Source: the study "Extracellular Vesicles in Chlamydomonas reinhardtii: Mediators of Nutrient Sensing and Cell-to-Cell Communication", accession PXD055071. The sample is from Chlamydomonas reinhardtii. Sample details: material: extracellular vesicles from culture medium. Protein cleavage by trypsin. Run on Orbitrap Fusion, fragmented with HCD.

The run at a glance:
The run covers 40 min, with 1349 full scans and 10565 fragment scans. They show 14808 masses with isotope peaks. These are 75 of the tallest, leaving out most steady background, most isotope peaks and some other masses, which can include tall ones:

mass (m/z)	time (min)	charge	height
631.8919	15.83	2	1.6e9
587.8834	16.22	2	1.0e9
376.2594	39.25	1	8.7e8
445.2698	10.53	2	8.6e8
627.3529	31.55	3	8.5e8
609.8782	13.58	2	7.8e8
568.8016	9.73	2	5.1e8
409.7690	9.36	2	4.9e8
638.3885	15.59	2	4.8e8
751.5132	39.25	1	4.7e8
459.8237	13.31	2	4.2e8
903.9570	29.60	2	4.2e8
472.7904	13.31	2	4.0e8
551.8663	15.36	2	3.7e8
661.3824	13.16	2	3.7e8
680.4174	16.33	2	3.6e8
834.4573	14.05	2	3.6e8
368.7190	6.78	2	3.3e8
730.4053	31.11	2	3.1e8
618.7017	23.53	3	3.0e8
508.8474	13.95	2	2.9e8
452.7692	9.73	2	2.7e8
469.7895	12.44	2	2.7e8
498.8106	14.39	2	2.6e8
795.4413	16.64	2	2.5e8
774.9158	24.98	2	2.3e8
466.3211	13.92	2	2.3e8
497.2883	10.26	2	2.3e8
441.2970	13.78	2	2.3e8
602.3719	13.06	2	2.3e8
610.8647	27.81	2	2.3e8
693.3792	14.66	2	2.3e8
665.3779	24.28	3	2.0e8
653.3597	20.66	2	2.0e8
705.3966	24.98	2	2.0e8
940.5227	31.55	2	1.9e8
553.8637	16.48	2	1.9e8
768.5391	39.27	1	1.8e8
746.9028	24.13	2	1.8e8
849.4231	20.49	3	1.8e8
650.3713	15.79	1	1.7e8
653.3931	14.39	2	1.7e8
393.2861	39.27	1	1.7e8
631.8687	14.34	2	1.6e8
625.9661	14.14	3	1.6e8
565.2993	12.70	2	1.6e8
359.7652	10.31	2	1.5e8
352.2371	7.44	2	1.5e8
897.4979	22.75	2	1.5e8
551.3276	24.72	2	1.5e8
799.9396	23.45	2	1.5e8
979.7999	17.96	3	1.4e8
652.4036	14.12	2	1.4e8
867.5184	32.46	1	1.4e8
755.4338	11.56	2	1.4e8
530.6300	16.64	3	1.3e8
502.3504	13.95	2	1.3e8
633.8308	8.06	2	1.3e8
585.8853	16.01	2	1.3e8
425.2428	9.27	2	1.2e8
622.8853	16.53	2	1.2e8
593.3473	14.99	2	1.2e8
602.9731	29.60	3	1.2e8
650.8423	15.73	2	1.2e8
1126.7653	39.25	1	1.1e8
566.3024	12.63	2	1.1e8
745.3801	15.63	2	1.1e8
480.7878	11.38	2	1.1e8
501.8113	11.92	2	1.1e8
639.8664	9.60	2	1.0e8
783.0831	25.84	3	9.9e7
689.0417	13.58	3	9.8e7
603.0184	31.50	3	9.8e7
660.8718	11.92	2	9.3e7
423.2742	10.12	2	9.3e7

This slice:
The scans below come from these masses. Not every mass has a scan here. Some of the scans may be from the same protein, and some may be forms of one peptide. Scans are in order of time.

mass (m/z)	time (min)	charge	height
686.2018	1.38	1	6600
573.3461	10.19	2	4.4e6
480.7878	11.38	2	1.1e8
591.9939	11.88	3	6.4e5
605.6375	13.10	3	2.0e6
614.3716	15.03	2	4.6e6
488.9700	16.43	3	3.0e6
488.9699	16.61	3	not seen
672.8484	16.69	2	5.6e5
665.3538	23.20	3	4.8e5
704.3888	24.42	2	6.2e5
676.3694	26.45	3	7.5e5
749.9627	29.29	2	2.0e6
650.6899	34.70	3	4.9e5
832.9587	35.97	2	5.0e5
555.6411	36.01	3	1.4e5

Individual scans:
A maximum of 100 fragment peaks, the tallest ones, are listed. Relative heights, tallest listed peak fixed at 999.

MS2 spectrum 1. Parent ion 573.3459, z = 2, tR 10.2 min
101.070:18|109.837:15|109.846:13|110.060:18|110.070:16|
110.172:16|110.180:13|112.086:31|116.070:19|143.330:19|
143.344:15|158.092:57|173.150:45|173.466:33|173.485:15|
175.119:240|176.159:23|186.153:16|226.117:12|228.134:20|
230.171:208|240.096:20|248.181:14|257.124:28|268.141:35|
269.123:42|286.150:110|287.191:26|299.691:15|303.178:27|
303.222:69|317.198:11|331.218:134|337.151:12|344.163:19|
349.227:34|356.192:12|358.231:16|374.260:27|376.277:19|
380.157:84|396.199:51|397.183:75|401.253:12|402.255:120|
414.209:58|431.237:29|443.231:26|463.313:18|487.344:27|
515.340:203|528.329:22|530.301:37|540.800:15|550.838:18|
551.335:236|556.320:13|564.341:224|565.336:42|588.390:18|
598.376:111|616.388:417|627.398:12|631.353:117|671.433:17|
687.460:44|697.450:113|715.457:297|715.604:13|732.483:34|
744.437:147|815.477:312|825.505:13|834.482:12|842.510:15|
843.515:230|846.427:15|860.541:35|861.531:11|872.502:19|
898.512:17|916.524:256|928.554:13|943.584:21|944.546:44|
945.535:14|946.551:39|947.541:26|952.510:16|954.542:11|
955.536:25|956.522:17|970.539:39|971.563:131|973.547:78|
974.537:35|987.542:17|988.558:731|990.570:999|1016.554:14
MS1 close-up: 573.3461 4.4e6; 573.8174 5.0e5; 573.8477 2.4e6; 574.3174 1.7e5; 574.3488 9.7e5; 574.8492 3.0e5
Likeliest peptide: (+229.16)-TALTVQQR (prob. 0.99)
Source protein: Uncharacterized protein (CHLRE_06g268800v5, A0A2K3DN83)
Assignments: 101.07 -> immonium Q; 112.09 -> immonium R-NH3; 158.09 -> y1-NH3; 175.12 -> y1; 228.13 -> internal VQ; 230.17 -> intact tag; 257.12 -> internal QQ; 286.15 -> y2-NH3; 303.18 -> y2; 303.22 -> a1; 331.22 -> b1; 356.19 -> internal VQQ; 374.26 -> a2; 402.26 -> b2; 414.21 -> y3-NH3; 431.24 -> y3; 487.34 -> a3; 515.34 -> b3; 530.30 -> y4; 564.34 -> prec-H2O(2+); 588.39 -> a4; 598.38 -> b4-H2O; 616.39 -> b4; 631.35 -> y5; 687.46 -> a5; 697.45 -> b5-H2O; 715.46 -> b5; 744.44 -> y6; 815.48 -> y7; 825.51 -> b6-H2O; 843.52 -> b6; 954.54 -> b7-NH3

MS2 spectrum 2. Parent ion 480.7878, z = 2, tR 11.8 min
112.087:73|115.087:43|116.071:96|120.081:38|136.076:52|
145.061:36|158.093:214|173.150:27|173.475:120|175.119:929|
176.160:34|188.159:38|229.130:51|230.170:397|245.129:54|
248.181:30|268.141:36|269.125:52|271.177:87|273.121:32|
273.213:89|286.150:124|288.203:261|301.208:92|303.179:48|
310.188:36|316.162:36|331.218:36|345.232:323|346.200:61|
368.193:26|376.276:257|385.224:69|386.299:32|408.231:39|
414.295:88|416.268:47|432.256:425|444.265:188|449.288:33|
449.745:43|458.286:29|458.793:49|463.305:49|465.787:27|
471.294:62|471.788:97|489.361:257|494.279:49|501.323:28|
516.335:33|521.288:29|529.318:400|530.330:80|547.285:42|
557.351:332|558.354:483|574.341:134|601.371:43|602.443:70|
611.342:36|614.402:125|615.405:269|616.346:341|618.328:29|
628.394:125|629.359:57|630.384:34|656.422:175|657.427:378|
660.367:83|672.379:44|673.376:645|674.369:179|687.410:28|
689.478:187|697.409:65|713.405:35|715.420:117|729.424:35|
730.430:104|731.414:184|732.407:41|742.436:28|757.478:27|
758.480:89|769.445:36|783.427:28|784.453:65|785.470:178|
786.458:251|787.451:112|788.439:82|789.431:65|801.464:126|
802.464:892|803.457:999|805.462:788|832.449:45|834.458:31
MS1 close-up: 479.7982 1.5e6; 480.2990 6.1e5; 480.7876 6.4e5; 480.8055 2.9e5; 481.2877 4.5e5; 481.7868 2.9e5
Likeliest peptide: (+229.16)-AIDVSAR (prob. 0.75); or another sequence or form (prob. 0.25)
Source protein: Fungal lipase-type domain-containing protein (CHLRE_09g399400v5, A0A2K3DCY5), if the peptide is right
Assignments: 112.09 -> immonium R-NH3; 158.09 -> y1-NH3; 175.12 -> y1; 229.13 -> y2-NH3; 230.17 -> intact tag; 273.21 -> a1; 301.21 -> b1; 316.16 -> y3-NH3; 386.30 -> a2; 414.30 -> b2; 432.26 -> y4; 471.79 -> prec-H2O(2+); 501.32 -> a3; 529.32 -> b3; 547.29 -> y5; 628.39 -> b4; 660.37 -> y6; 697.41 -> b5-H2O; 715.42 -> b5; 786.46 -> b6

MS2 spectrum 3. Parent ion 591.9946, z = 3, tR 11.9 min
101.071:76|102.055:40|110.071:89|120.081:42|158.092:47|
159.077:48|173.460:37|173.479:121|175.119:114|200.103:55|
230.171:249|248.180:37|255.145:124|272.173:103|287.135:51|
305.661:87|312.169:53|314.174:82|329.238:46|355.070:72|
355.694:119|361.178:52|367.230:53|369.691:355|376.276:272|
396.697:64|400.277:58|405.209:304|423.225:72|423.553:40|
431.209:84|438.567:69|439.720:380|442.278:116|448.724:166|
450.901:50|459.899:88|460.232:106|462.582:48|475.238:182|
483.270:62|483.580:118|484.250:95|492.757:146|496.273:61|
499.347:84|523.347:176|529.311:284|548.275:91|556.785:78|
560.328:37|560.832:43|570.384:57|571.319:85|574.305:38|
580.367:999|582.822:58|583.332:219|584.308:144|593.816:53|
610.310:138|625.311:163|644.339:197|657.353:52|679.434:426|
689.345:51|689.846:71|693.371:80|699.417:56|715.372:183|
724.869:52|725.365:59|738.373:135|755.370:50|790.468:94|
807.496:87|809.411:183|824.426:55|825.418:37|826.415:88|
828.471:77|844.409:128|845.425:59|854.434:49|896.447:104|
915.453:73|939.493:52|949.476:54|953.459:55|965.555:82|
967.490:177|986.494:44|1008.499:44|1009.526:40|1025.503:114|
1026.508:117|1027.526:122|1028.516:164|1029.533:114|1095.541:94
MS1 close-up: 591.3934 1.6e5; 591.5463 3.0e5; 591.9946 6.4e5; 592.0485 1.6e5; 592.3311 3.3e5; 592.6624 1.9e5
Likeliest peptide: (+229.16)-HENQASAQVGFK(+229.16) (prob. 0.99)
Source protein: Uncharacterized protein (CHLRE_06g268800v5, A0A2K3DN83)
Assignments: 101.07 -> immonium Q; 102.06 -> immonium E; 110.07 -> immonium H; 120.08 -> immonium F; 159.08 -> internal AS; 200.10 -> internal QA; 230.17 -> intact tag; 287.14 -> internal QAS; 305.66 -> b3(2+); 361.18 -> b4-NH3(2+); 367.23 -> b1; 369.69 -> b4(2+); 376.28 -> y1; 396.70 -> b5-NH3(2+); 405.21 -> b5(2+); 439.72 -> b6-H2O(2+); 448.72 -> b6(2+); 475.24 -> b7-H2O(2+); 484.25 -> b7(2+); 496.27 -> b2; 523.35 -> y2; 548.28 -> b8(2+); 580.37 -> y3; 610.31 -> b3; 679.43 -> y4; 738.37 -> b4; 790.47 -> y5-NH3; 807.50 -> y5; 809.41 -> b5; 896.45 -> b6; 949.48 -> b7-H2O; 965.56 -> y7; 967.49 -> b7; 1095.54 -> b8

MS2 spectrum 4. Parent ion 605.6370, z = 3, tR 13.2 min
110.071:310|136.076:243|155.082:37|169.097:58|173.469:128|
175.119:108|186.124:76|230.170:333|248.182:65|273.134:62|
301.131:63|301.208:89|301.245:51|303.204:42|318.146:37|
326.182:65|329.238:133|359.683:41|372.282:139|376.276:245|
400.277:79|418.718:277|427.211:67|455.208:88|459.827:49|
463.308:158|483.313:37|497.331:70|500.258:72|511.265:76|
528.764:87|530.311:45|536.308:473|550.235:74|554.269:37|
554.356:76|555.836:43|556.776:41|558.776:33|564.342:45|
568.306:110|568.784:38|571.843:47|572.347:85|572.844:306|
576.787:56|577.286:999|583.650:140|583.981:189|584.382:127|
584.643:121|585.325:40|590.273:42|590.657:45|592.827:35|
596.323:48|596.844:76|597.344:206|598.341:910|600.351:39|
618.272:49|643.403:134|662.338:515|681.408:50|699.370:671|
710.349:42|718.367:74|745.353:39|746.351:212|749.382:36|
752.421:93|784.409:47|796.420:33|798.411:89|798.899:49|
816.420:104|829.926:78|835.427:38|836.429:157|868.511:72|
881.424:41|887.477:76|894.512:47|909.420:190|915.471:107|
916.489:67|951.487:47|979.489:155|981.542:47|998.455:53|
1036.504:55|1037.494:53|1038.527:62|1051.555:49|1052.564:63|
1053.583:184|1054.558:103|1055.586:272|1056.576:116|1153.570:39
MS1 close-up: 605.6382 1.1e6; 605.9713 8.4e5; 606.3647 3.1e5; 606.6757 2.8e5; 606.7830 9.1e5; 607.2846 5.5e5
Likeliest peptide: (+229.16)-AVM(+15.99)DPGYHYC(+57.02)K(+229.16) (prob. 0.99)
Source protein: Uncharacterized protein (CHLRE_06g268800v5, A0A2K3DN83)
Assignments: 110.07 -> immonium H; 136.08 -> immonium Y; 230.17 -> intact tag; 301.21 -> b1; 318.15 -> internal PGY; 372.28 -> a2; 376.28 -> y1; 400.28 -> b2; 418.72 -> y4(2+); 455.21 -> internal PGYH; 483.31 -> b3-CH4SO; 500.26 -> y5(2+); 528.76 -> y6(2+); 536.31 -> y2; 558.78 -> b8(2+); 568.78 -> y7-NH3(2+); 577.29 -> y7(2+); 598.34 -> b4-CH4SO; 618.27 -> internal PGYHY; 662.34 -> b4; 699.37 -> y3; 752.42 -> b6-CH4SO; 798.41 -> b6-H2O; 816.42 -> b6; 836.43 -> y4; 951.49 -> a7; 979.49 -> b7; 1153.57 -> y7

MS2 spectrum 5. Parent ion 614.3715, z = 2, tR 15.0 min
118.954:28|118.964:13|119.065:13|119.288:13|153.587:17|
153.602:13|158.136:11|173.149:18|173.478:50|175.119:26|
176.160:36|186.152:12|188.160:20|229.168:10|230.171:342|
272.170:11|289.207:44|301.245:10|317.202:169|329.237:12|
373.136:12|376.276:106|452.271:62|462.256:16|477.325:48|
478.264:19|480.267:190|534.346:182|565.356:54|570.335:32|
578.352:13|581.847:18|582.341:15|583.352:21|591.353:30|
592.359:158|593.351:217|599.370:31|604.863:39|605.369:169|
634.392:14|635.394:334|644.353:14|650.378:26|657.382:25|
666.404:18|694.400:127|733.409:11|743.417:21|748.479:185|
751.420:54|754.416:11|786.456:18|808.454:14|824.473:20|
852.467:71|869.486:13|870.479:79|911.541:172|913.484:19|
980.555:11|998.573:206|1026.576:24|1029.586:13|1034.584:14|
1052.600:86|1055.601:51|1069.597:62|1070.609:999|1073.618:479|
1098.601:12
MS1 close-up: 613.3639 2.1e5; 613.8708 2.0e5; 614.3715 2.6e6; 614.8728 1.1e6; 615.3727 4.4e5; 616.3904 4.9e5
Likeliest peptide: (+229.16)-SYLTTGK(+229.16) (prob. 0.35); or (+229.16)-SLYTGTK(+229.16) (prob. 0.20); or another sequence or form (prob. 0.45)
Assignments (top candidate): 230.17 -> intact tag; 289.21 -> a1; 317.20 -> b1; 376.28 -> y1; 452.27 -> a2; 462.26 -> b2-H2O; 480.27 -> b2; 534.35 -> y3; 565.36 -> a3; 593.35 -> b3; 605.37 -> prec-H2O(2+); 635.39 -> y4; 666.40 -> a4; 694.40 -> b4; 748.48 -> y5; 824.47 -> a6; 852.47 -> b6; 911.54 -> y6

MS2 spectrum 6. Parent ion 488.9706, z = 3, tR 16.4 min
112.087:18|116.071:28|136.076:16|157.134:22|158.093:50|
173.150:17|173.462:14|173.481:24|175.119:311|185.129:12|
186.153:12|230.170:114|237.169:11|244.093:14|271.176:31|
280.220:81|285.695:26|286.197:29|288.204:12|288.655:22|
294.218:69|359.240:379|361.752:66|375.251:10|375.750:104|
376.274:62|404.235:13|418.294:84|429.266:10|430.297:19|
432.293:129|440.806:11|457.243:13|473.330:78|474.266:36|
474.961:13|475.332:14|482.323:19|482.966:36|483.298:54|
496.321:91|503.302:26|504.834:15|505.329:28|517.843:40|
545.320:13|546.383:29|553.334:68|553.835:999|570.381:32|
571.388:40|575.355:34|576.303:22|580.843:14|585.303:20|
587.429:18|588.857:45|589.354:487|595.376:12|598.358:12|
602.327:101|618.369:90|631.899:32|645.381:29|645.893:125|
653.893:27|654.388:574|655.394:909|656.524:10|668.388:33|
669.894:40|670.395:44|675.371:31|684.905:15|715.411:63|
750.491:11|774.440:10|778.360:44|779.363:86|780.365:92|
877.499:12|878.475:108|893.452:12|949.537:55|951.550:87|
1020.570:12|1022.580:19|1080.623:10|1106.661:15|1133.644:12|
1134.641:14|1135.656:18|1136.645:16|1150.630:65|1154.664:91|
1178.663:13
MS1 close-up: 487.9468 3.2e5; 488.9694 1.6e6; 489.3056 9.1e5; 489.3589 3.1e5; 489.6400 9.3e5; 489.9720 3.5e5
Likeliest peptide: (+229.16)-K(+229.16)YIQDAIR (prob. 0.98)
Source protein: Uncharacterized protein (CHLRE_06g268800v5, A0A2K3DN83)
Assignments: 112.09 -> immonium R-NH3; 136.08 -> immonium Y; 157.13 -> internal AI-CO; 158.09 -> y1-NH3; 175.12 -> y1; 185.13 -> internal AI; 230.17 -> intact tag; 244.09 -> internal QD; 271.18 -> y2-NH3; 288.20 -> y2; 294.22 -> b1(2+); 359.24 -> y3; 375.75 -> b2(2+); 432.29 -> b3(2+); 457.24 -> y4-NH3; 474.27 -> y4; 482.97 -> prec-H2O(3+); 483.30 -> prec-NH3(3+); 496.32 -> b4(2+); 545.32 -> b5-NH3(2+); 553.84 -> b5(2+); 580.84 -> b6-NH3(2+); 585.30 -> y5-NH3; 587.43 -> b1; 589.35 -> b6(2+); 602.33 -> y5; 645.89 -> b7(2+); 715.41 -> y6; 750.49 -> b2; 878.48 -> y7; 1106.66 -> b5

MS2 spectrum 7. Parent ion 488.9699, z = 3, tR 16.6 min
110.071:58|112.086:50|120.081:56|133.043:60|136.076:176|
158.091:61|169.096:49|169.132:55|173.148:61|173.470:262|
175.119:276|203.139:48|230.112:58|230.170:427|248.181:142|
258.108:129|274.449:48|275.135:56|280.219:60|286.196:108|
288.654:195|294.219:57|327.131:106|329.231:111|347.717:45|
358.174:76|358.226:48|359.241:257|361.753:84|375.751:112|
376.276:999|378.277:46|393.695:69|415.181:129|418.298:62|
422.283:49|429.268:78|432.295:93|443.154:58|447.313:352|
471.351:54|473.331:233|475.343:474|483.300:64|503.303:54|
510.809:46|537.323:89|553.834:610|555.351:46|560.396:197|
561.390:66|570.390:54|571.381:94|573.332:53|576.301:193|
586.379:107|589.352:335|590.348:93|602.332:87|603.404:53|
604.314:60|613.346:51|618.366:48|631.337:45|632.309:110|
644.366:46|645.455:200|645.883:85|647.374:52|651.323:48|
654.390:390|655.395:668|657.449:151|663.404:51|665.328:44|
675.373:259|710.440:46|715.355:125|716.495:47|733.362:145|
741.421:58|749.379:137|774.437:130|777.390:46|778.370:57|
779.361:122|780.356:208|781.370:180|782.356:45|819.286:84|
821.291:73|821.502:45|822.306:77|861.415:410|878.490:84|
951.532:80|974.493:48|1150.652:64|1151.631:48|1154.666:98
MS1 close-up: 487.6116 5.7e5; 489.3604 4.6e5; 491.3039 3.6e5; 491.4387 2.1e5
The same precursor as scan 6 and at about the same time. The peaks in common include scan 6's b2(2+), b3(2+), b5(2+), b6(2+), y1, y3, y5 and y7.
Likeliest peptide: (+229.16)-K(+229.16)YIQDAIR (prob. 0.50); or another sequence or form (prob. 0.50)
Source protein: Uncharacterized protein (CHLRE_06g268800v5, A0A2K3DN83), if the peptide is right
Assignments: 112.09 -> immonium R-NH3; 136.08 -> immonium Y; 158.09 -> y1-NH3; 175.12 -> y1; 230.17 -> intact tag; 294.22 -> b1(2+); 359.24 -> y3; 375.75 -> b2(2+); 432.30 -> b3(2+); 483.30 -> prec-NH3(3+); 553.83 -> b5(2+); 589.35 -> b6(2+); 602.33 -> y5; 878.49 -> y7

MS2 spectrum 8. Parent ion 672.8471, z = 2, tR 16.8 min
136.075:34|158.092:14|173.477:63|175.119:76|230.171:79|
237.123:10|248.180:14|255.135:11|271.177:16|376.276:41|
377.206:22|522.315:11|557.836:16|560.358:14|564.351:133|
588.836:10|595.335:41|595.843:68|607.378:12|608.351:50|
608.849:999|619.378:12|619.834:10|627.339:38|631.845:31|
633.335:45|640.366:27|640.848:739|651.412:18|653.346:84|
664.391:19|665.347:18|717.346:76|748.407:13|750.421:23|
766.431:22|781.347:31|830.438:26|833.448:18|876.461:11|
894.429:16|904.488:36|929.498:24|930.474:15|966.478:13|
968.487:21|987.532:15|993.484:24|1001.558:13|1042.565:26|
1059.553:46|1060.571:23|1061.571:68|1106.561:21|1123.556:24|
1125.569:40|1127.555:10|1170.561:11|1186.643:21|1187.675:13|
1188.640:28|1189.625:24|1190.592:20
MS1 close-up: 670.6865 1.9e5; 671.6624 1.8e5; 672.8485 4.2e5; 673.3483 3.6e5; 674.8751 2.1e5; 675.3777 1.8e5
Likeliest peptide: (+229.16)-M(+15.99)AM(+15.99)ADIYLR (prob. 0.75); or another sequence or form (prob. 0.25)
Source protein: Uncharacterized protein (CHLRE_06g268800v5, A0A2K3DN83), if the peptide is right
Assignments: 136.08 -> immonium Y; 158.09 -> y1-NH3; 175.12 -> y1; 230.17 -> intact tag; 271.18 -> y2-NH3; 377.21 -> b1; 564.35 -> y4; 640.85 -> prec-CH4SO(2+); 717.35 -> b5-CH4SO; 750.42 -> y6; 781.35 -> b5; 833.45 -> y7-CH4SO; 894.43 -> b6; 904.49 -> y8-CH4SO; 968.49 -> y8

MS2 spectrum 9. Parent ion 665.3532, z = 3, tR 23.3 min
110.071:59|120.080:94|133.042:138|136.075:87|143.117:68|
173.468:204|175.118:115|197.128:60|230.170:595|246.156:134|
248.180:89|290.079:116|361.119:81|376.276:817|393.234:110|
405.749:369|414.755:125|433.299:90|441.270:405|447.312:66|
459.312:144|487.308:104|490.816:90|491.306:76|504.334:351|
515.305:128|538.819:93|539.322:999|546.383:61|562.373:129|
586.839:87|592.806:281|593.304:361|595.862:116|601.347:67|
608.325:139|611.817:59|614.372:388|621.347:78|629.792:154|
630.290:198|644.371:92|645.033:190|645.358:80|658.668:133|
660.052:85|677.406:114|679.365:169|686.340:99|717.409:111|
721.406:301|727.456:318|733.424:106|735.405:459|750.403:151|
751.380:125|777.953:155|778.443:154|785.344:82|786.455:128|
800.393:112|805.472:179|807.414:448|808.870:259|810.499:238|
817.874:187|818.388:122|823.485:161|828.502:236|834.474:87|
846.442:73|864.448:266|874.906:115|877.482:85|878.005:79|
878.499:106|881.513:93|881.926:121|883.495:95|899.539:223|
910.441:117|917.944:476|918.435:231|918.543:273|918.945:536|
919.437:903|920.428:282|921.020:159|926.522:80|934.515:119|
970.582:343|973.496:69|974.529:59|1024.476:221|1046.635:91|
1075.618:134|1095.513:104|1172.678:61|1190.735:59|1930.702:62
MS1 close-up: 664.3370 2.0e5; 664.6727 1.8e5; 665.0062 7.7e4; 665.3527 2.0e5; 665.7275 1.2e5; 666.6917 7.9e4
Likeliest peptide: (+229.16)-GVEVLTAAC(+57.02)EAC(+57.02)QK(+229.16) (prob. 0.99)
Source protein: S1 motif domain-containing protein (CHLRE_12g490000v5, A0A2K3D261)
Assignments: 133.04 -> immonium C(cam); 230.17 -> intact tag; 361.12 -> internal AC(+57.02)E; 376.28 -> y1; 441.27 -> internal VEVL; 487.31 -> a3; 504.33 -> y2; 515.31 -> b3; 614.37 -> b4; 727.46 -> b5; 735.41 -> y4; 810.50 -> b6-H2O; 828.50 -> b6; 846.44 -> y5-H2O; 864.45 -> y5; 899.54 -> b7; 970.58 -> b8; 1024.48 -> y6; 1095.51 -> y7

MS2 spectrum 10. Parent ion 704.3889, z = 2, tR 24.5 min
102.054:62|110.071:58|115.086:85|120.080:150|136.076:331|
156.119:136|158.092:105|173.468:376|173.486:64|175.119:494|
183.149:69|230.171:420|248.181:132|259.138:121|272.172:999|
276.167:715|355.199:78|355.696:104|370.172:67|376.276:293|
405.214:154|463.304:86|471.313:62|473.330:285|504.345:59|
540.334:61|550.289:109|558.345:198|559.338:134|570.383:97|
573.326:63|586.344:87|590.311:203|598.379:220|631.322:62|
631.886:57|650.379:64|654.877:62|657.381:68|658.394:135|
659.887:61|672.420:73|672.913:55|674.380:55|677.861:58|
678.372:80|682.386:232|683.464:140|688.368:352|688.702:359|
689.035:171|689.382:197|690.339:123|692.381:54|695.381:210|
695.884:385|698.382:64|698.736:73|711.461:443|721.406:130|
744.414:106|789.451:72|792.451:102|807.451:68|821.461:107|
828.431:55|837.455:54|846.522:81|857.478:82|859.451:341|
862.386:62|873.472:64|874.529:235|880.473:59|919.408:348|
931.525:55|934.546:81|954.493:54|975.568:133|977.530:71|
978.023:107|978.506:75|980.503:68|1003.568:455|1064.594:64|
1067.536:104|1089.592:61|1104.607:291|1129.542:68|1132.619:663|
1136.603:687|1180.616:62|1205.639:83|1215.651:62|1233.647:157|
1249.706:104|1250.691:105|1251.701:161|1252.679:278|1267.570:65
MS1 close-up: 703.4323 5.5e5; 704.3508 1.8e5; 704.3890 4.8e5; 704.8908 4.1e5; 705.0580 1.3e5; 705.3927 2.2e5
Likeliest peptide: (+229.16)-SLEVYLSDPR (prob. 0.90)
Source protein: Uncharacterized protein (CHLRE_17g707100v5, A0A2K3CPB5)
Assignments: 102.05 -> immonium E; 136.08 -> immonium Y; 158.09 -> y1-NH3; 175.12 -> y1; 230.17 -> intact tag; 272.17 -> y2; 370.17 -> y3-NH3; 658.39 -> b4; 695.38 -> prec-H2O(2+); 821.46 -> b5; 934.55 -> b6; 1003.57 -> b7-H2O; 1136.60 -> b8; 1215.65 -> b9-H2O; 1233.65 -> b9

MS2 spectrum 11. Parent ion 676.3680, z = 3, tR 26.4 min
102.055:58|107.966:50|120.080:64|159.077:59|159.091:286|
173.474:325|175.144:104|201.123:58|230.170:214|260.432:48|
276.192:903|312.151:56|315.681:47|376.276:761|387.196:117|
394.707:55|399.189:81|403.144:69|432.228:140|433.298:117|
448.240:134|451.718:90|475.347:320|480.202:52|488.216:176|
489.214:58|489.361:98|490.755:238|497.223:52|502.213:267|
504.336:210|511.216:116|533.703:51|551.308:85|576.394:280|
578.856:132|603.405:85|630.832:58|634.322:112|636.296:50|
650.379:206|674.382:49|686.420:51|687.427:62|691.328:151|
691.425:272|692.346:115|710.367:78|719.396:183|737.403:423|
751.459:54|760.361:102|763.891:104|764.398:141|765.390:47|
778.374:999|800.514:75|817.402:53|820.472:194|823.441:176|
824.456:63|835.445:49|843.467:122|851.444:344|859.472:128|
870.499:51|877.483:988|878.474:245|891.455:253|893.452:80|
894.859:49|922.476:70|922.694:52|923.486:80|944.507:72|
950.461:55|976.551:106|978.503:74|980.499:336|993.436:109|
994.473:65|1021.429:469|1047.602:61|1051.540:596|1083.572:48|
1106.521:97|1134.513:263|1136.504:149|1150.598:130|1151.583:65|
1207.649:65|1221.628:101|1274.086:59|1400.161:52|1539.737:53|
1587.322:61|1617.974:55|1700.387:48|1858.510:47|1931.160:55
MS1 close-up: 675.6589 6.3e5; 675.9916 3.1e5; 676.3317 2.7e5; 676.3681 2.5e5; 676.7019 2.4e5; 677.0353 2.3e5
Likeliest peptide: (+229.16)-YASVSWGAVGEDTVK(+229.16) (prob. 0.99)
Source protein: Pherophorin domain-containing protein (CHLRE_09g404201v5, A0A2K3DCL5)
Assignments: 102.06 -> immonium E; 159.09 -> immonium W; 230.17 -> intact tag; 376.28 -> y1; 475.35 -> y2; 551.31 -> b3; 576.39 -> y3; 650.38 -> b4; 674.38 -> y4-NH3; 691.43 -> y4; 719.40 -> b5-H2O; 737.40 -> b5; 820.47 -> y5; 859.47 -> y6-H2O; 877.48 -> y6; 923.49 -> b6; 976.55 -> y7; 980.50 -> b7; 1047.60 -> y8; 1051.54 -> b8; 1150.60 -> b9; 1207.65 -> b10

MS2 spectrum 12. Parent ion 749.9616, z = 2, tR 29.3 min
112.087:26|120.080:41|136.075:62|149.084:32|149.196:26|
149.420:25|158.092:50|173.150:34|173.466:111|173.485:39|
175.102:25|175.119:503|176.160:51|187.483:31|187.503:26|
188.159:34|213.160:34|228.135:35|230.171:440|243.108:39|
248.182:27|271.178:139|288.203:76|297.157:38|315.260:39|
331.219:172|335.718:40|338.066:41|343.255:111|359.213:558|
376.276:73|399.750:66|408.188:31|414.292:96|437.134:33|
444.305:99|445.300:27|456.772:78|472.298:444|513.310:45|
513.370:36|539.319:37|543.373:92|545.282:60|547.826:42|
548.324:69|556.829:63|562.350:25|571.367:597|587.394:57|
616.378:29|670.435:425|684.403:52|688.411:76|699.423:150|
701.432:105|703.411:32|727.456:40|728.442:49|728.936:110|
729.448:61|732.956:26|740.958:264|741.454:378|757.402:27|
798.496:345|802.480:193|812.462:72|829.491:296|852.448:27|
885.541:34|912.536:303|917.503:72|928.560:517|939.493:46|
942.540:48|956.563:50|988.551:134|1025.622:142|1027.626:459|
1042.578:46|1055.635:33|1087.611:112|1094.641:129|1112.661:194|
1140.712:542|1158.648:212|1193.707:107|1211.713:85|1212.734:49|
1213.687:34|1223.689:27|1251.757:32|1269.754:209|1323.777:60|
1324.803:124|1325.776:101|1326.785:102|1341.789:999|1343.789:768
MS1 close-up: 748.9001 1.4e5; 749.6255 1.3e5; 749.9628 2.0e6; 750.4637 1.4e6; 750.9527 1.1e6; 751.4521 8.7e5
Likeliest peptide: (+229.16)-ELVVQNLSVLR (prob. 0.99)
Source protein: RNA helicase (CHLRE_06g306850v5, A0A2K3DRJ8)
Assignments: 112.09 -> immonium R-NH3; 158.09 -> y1-NH3; 175.12 -> y1; 213.16 -> internal LV; 228.14 -> internal VQ; 230.17 -> intact tag; 243.11 -> internal QN; 271.18 -> y2-NH3; 288.20 -> y2; 331.22 -> a1; 359.21 -> b1; 444.31 -> a2; 472.30 -> b2; 543.37 -> a3; 562.35 -> y10-NH3(2+); 571.37 -> b3; 587.39 -> y5; 670.44 -> b4; 684.40 -> y6-NH3; 701.43 -> y6; 740.96 -> prec-H2O(2+); 741.45 -> prec-NH3(2+); 798.50 -> b5; 812.46 -> y7-NH3; 829.49 -> y7; 912.54 -> b6; 928.56 -> y8; 1025.62 -> b7; 1027.63 -> y9; 1094.64 -> b8-H2O; 1112.66 -> b8; 1140.71 -> y10; 1193.71 -> b9-H2O; 1211.71 -> b9; 1324.80 -> b10

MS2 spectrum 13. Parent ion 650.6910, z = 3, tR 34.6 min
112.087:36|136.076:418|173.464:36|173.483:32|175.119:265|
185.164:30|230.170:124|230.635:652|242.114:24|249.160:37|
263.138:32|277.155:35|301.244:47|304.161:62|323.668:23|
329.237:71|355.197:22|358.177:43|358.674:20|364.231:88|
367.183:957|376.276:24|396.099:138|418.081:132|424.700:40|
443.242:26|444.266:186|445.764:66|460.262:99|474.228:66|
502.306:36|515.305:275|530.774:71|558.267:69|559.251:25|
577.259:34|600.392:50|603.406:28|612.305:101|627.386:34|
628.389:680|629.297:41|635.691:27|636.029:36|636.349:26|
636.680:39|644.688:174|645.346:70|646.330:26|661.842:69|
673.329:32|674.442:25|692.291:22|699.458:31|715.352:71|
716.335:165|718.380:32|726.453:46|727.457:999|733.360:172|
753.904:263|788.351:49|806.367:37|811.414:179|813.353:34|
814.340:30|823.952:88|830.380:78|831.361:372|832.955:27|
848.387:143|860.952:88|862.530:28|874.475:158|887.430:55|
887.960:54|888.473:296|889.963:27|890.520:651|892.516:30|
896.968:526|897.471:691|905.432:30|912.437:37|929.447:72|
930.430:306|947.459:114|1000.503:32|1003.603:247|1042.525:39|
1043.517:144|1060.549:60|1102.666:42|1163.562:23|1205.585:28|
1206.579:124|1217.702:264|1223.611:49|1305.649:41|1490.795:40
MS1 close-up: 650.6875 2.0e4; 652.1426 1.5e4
Likeliest peptide: (+229.16)-VDAIVYLVDSADRER (prob. 0.99)
Source protein: Uncharacterized protein (CHLRE_11g468300v5, A8JC30)
Assignments: 112.09 -> immonium R-NH3; 136.08 -> immonium Y; 175.12 -> y1; 230.17 -> intact tag; 230.64 -> y3(2+); 249.16 -> internal YL-CO; 263.14 -> internal VY; 277.16 -> internal YL; 301.24 -> a1; 304.16 -> y2; 323.67 -> y5(2+); 329.24 -> b1; 358.18 -> y6-H2O(2+); 358.67 -> y6-NH3(2+); 367.18 -> y6(2+); 424.70 -> y7(2+); 444.27 -> b2; 460.26 -> y3; 474.23 -> y8(2+); 515.31 -> b3; 530.77 -> y9(2+); 558.27 -> y4-NH3; 600.39 -> a4; 612.31 -> y10(2+); 628.39 -> b4; 629.30 -> y5-NH3; 644.69 -> prec-H2O(3+); 646.33 -> y5; 661.84 -> y11(2+); 699.46 -> a5; 715.35 -> y6-H2O; 716.34 -> y6-NH3; 718.38 -> y12(2+); 727.46 -> b5; 733.36 -> y6; 753.90 -> y13(2+); 811.41 -> y14(2+); 823.95 -> b13(2+); 830.38 -> y7-H2O; 831.36 -> y7-NH3; 848.39 -> y7; 862.53 -> a6; 888.47 -> b14(2+); 890.52 -> b6; 929.45 -> y8-H2O; 930.43 -> y8-NH3; 947.46 -> y8; 1003.60 -> b7; 1042.53 -> y9-H2O; 1043.52 -> y9-NH3; 1060.55 -> y9; 1102.67 -> b8; 1205.59 -> y10-H2O; 1206.58 -> y10-NH3; 1217.70 -> b9; 1223.61 -> y10; 1305.65 -> y11-NH3; 1490.80 -> b12

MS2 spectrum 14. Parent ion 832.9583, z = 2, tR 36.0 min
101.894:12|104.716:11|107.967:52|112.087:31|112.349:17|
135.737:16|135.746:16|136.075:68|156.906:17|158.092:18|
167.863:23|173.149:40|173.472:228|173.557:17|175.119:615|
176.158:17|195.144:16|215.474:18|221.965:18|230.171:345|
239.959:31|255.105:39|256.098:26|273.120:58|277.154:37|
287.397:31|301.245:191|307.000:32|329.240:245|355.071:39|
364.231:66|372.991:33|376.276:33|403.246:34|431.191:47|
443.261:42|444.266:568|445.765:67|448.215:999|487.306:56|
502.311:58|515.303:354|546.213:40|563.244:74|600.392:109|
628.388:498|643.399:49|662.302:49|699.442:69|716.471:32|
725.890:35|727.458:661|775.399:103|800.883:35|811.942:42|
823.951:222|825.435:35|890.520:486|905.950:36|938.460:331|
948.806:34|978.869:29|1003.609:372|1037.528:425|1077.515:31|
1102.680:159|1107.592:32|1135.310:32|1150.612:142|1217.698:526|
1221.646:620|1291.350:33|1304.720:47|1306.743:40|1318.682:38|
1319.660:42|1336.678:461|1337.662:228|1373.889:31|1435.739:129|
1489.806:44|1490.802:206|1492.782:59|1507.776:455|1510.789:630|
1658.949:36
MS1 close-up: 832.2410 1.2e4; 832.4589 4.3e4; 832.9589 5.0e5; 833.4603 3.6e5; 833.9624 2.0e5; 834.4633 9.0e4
Relative to scan 13, the neutral mass is about 285.15 Da lighter. Shared peaks include that scan's b4, b5, b6, b7, b8, b9, b12 and y1. Shifted by that mass: scan 13's y6 to 448.22 (y4 here), y7 to 563.24 (y5 here), y9 to 775.40 (y7 here), y10 to 938.46 (y8 here).
Likeliest peptide: (+229.16)-VDAIVYLVDSADR (prob. 0.99)
Source protein: Uncharacterized protein (CHLRE_11g468300v5, A8JC30)
Assignments: 112.09 -> immonium R-NH3; 136.08 -> immonium Y; 158.09 -> y1-NH3; 175.12 -> y1; 230.17 -> intact tag; 273.12 -> y2-NH3; 277.15 -> internal YL; 301.25 -> a1; 329.24 -> b1; 431.19 -> y4-NH3; 444.27 -> b2; 448.22 -> y4; 487.31 -> a3; 515.30 -> b3; 546.21 -> y5-NH3; 563.24 -> y5; 600.39 -> a4; 628.39 -> b4; 727.46 -> b5; 775.40 -> y7; 823.95 -> prec-H2O(2+); 890.52 -> b6; 938.46 -> y8; 1003.61 -> b7; 1037.53 -> y9; 1102.68 -> b8; 1150.61 -> y10; 1217.70 -> b9; 1221.65 -> y11; 1304.72 -> b10; 1319.66 -> y12-NH3; 1336.68 -> y12; 1490.80 -> b12

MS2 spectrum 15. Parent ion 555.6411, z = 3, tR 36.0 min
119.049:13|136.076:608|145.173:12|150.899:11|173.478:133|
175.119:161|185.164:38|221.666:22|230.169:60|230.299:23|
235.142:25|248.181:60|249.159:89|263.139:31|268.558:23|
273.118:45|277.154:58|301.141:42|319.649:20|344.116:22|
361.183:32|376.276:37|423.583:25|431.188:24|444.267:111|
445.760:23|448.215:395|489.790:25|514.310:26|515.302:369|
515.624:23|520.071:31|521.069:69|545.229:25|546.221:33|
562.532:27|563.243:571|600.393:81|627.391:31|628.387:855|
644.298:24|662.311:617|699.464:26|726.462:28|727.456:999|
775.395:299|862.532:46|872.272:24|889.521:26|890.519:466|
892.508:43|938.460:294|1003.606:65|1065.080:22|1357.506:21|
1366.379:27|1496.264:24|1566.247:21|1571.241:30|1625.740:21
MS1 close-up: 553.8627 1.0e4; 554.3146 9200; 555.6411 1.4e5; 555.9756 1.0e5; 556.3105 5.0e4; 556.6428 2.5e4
Same neutral mass as scan 14, in a different charge state and at about the same time. The peaks in common include that scan's b5, b6, b7, y1, y4, y5, y7 and y8.
Likeliest peptide: (+229.16)-VDAIVYLVDSADR (prob. 0.99)
Source protein: Uncharacterized protein (CHLRE_11g468300v5, A8JC30)
Assignments: 136.08 -> immonium Y; 175.12 -> y1; 230.17 -> intact tag; 235.14 -> internal VY-CO; 249.16 -> internal YL-CO; 263.14 -> internal VY; 273.12 -> y2-NH3; 277.15 -> internal YL; 361.18 -> y3; 431.19 -> y4-NH3; 444.27 -> b2; 448.22 -> y4; 515.30 -> b3; 545.23 -> y5-H2O; 546.22 -> y5-NH3; 563.24 -> y5; 600.39 -> a4; 628.39 -> b4; 644.30 -> y6-H2O; 662.31 -> y6; 699.46 -> a5; 727.46 -> b5; 775.40 -> y7; 890.52 -> b6; 938.46 -> y8; 1003.61 -> b7

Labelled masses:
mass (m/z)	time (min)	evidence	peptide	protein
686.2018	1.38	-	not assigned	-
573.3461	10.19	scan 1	(+229.16)-TALTVQQR	Uncharacterized protein (A0A2K3DN83)
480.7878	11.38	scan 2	(+229.16)-AIDVSAR (uncertain)	Fungal lipase-type domain-containing protein (A0A2K3DCY5), if the peptide is right
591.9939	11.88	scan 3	(+229.16)-HENQASAQVGFK(+229.16)	Uncharacterized protein (A0A2K3DN83)
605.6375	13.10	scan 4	(+229.16)-AVM(+15.99)DPGYHYC(+57.02)K(+229.16)	Uncharacterized protein (A0A2K3DN83)
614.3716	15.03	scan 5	(+229.16)-SYLTTGK(+229.16) (only a guess)	-
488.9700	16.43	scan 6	(+229.16)-K(+229.16)YIQDAIR	Uncharacterized protein (A0A2K3DN83)
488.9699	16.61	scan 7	(+229.16)-K(+229.16)YIQDAIR (uncertain)	Uncharacterized protein (A0A2K3DN83), if the peptide is right
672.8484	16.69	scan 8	(+229.16)-M(+15.99)AM(+15.99)ADIYLR (uncertain)	Uncharacterized protein (A0A2K3DN83), if the peptide is right
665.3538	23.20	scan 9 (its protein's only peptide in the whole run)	(+229.16)-GVEVLTAAC(+57.02)EAC(+57.02)QK(+229.16)	S1 motif domain-containing protein (A0A2K3D261) (rests on one peptide)
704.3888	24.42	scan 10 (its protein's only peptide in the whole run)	(+229.16)-SLEVYLSDPR	Uncharacterized protein (A0A2K3CPB5) (rests on one peptide)
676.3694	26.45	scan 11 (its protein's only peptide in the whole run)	(+229.16)-YASVSWGAVGEDTVK(+229.16)	Pherophorin domain-containing protein (A0A2K3DCL5) (rests on one peptide)
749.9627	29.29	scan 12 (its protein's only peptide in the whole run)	(+229.16)-ELVVQNLSVLR	RNA helicase (A0A2K3DRJ8) (rests on one peptide)
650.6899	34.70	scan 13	(+229.16)-VDAIVYLVDSADRER	Uncharacterized protein (A8JC30)
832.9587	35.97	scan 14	(+229.16)-VDAIVYLVDSADR	Uncharacterized protein (A8JC30)
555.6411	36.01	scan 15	(+229.16)-VDAIVYLVDSADR	Uncharacterized protein (A8JC30)

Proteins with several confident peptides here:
- Scans 1, 3, 4 and 6: 4 peptides of Uncharacterized protein (CHLRE_06g268800v5, A0A2K3DN83). These scans cover residues 636-643, 683-690, 1069-1079 and 1299-1310 of its 1355 residues. Scans 7 and 8 may belong here too.
- Scans 13, 14 and 15: 2 peptides of Uncharacterized protein (CHLRE_11g468300v5, A8JC30). These scans cover residues 88-102 of its 192 residues.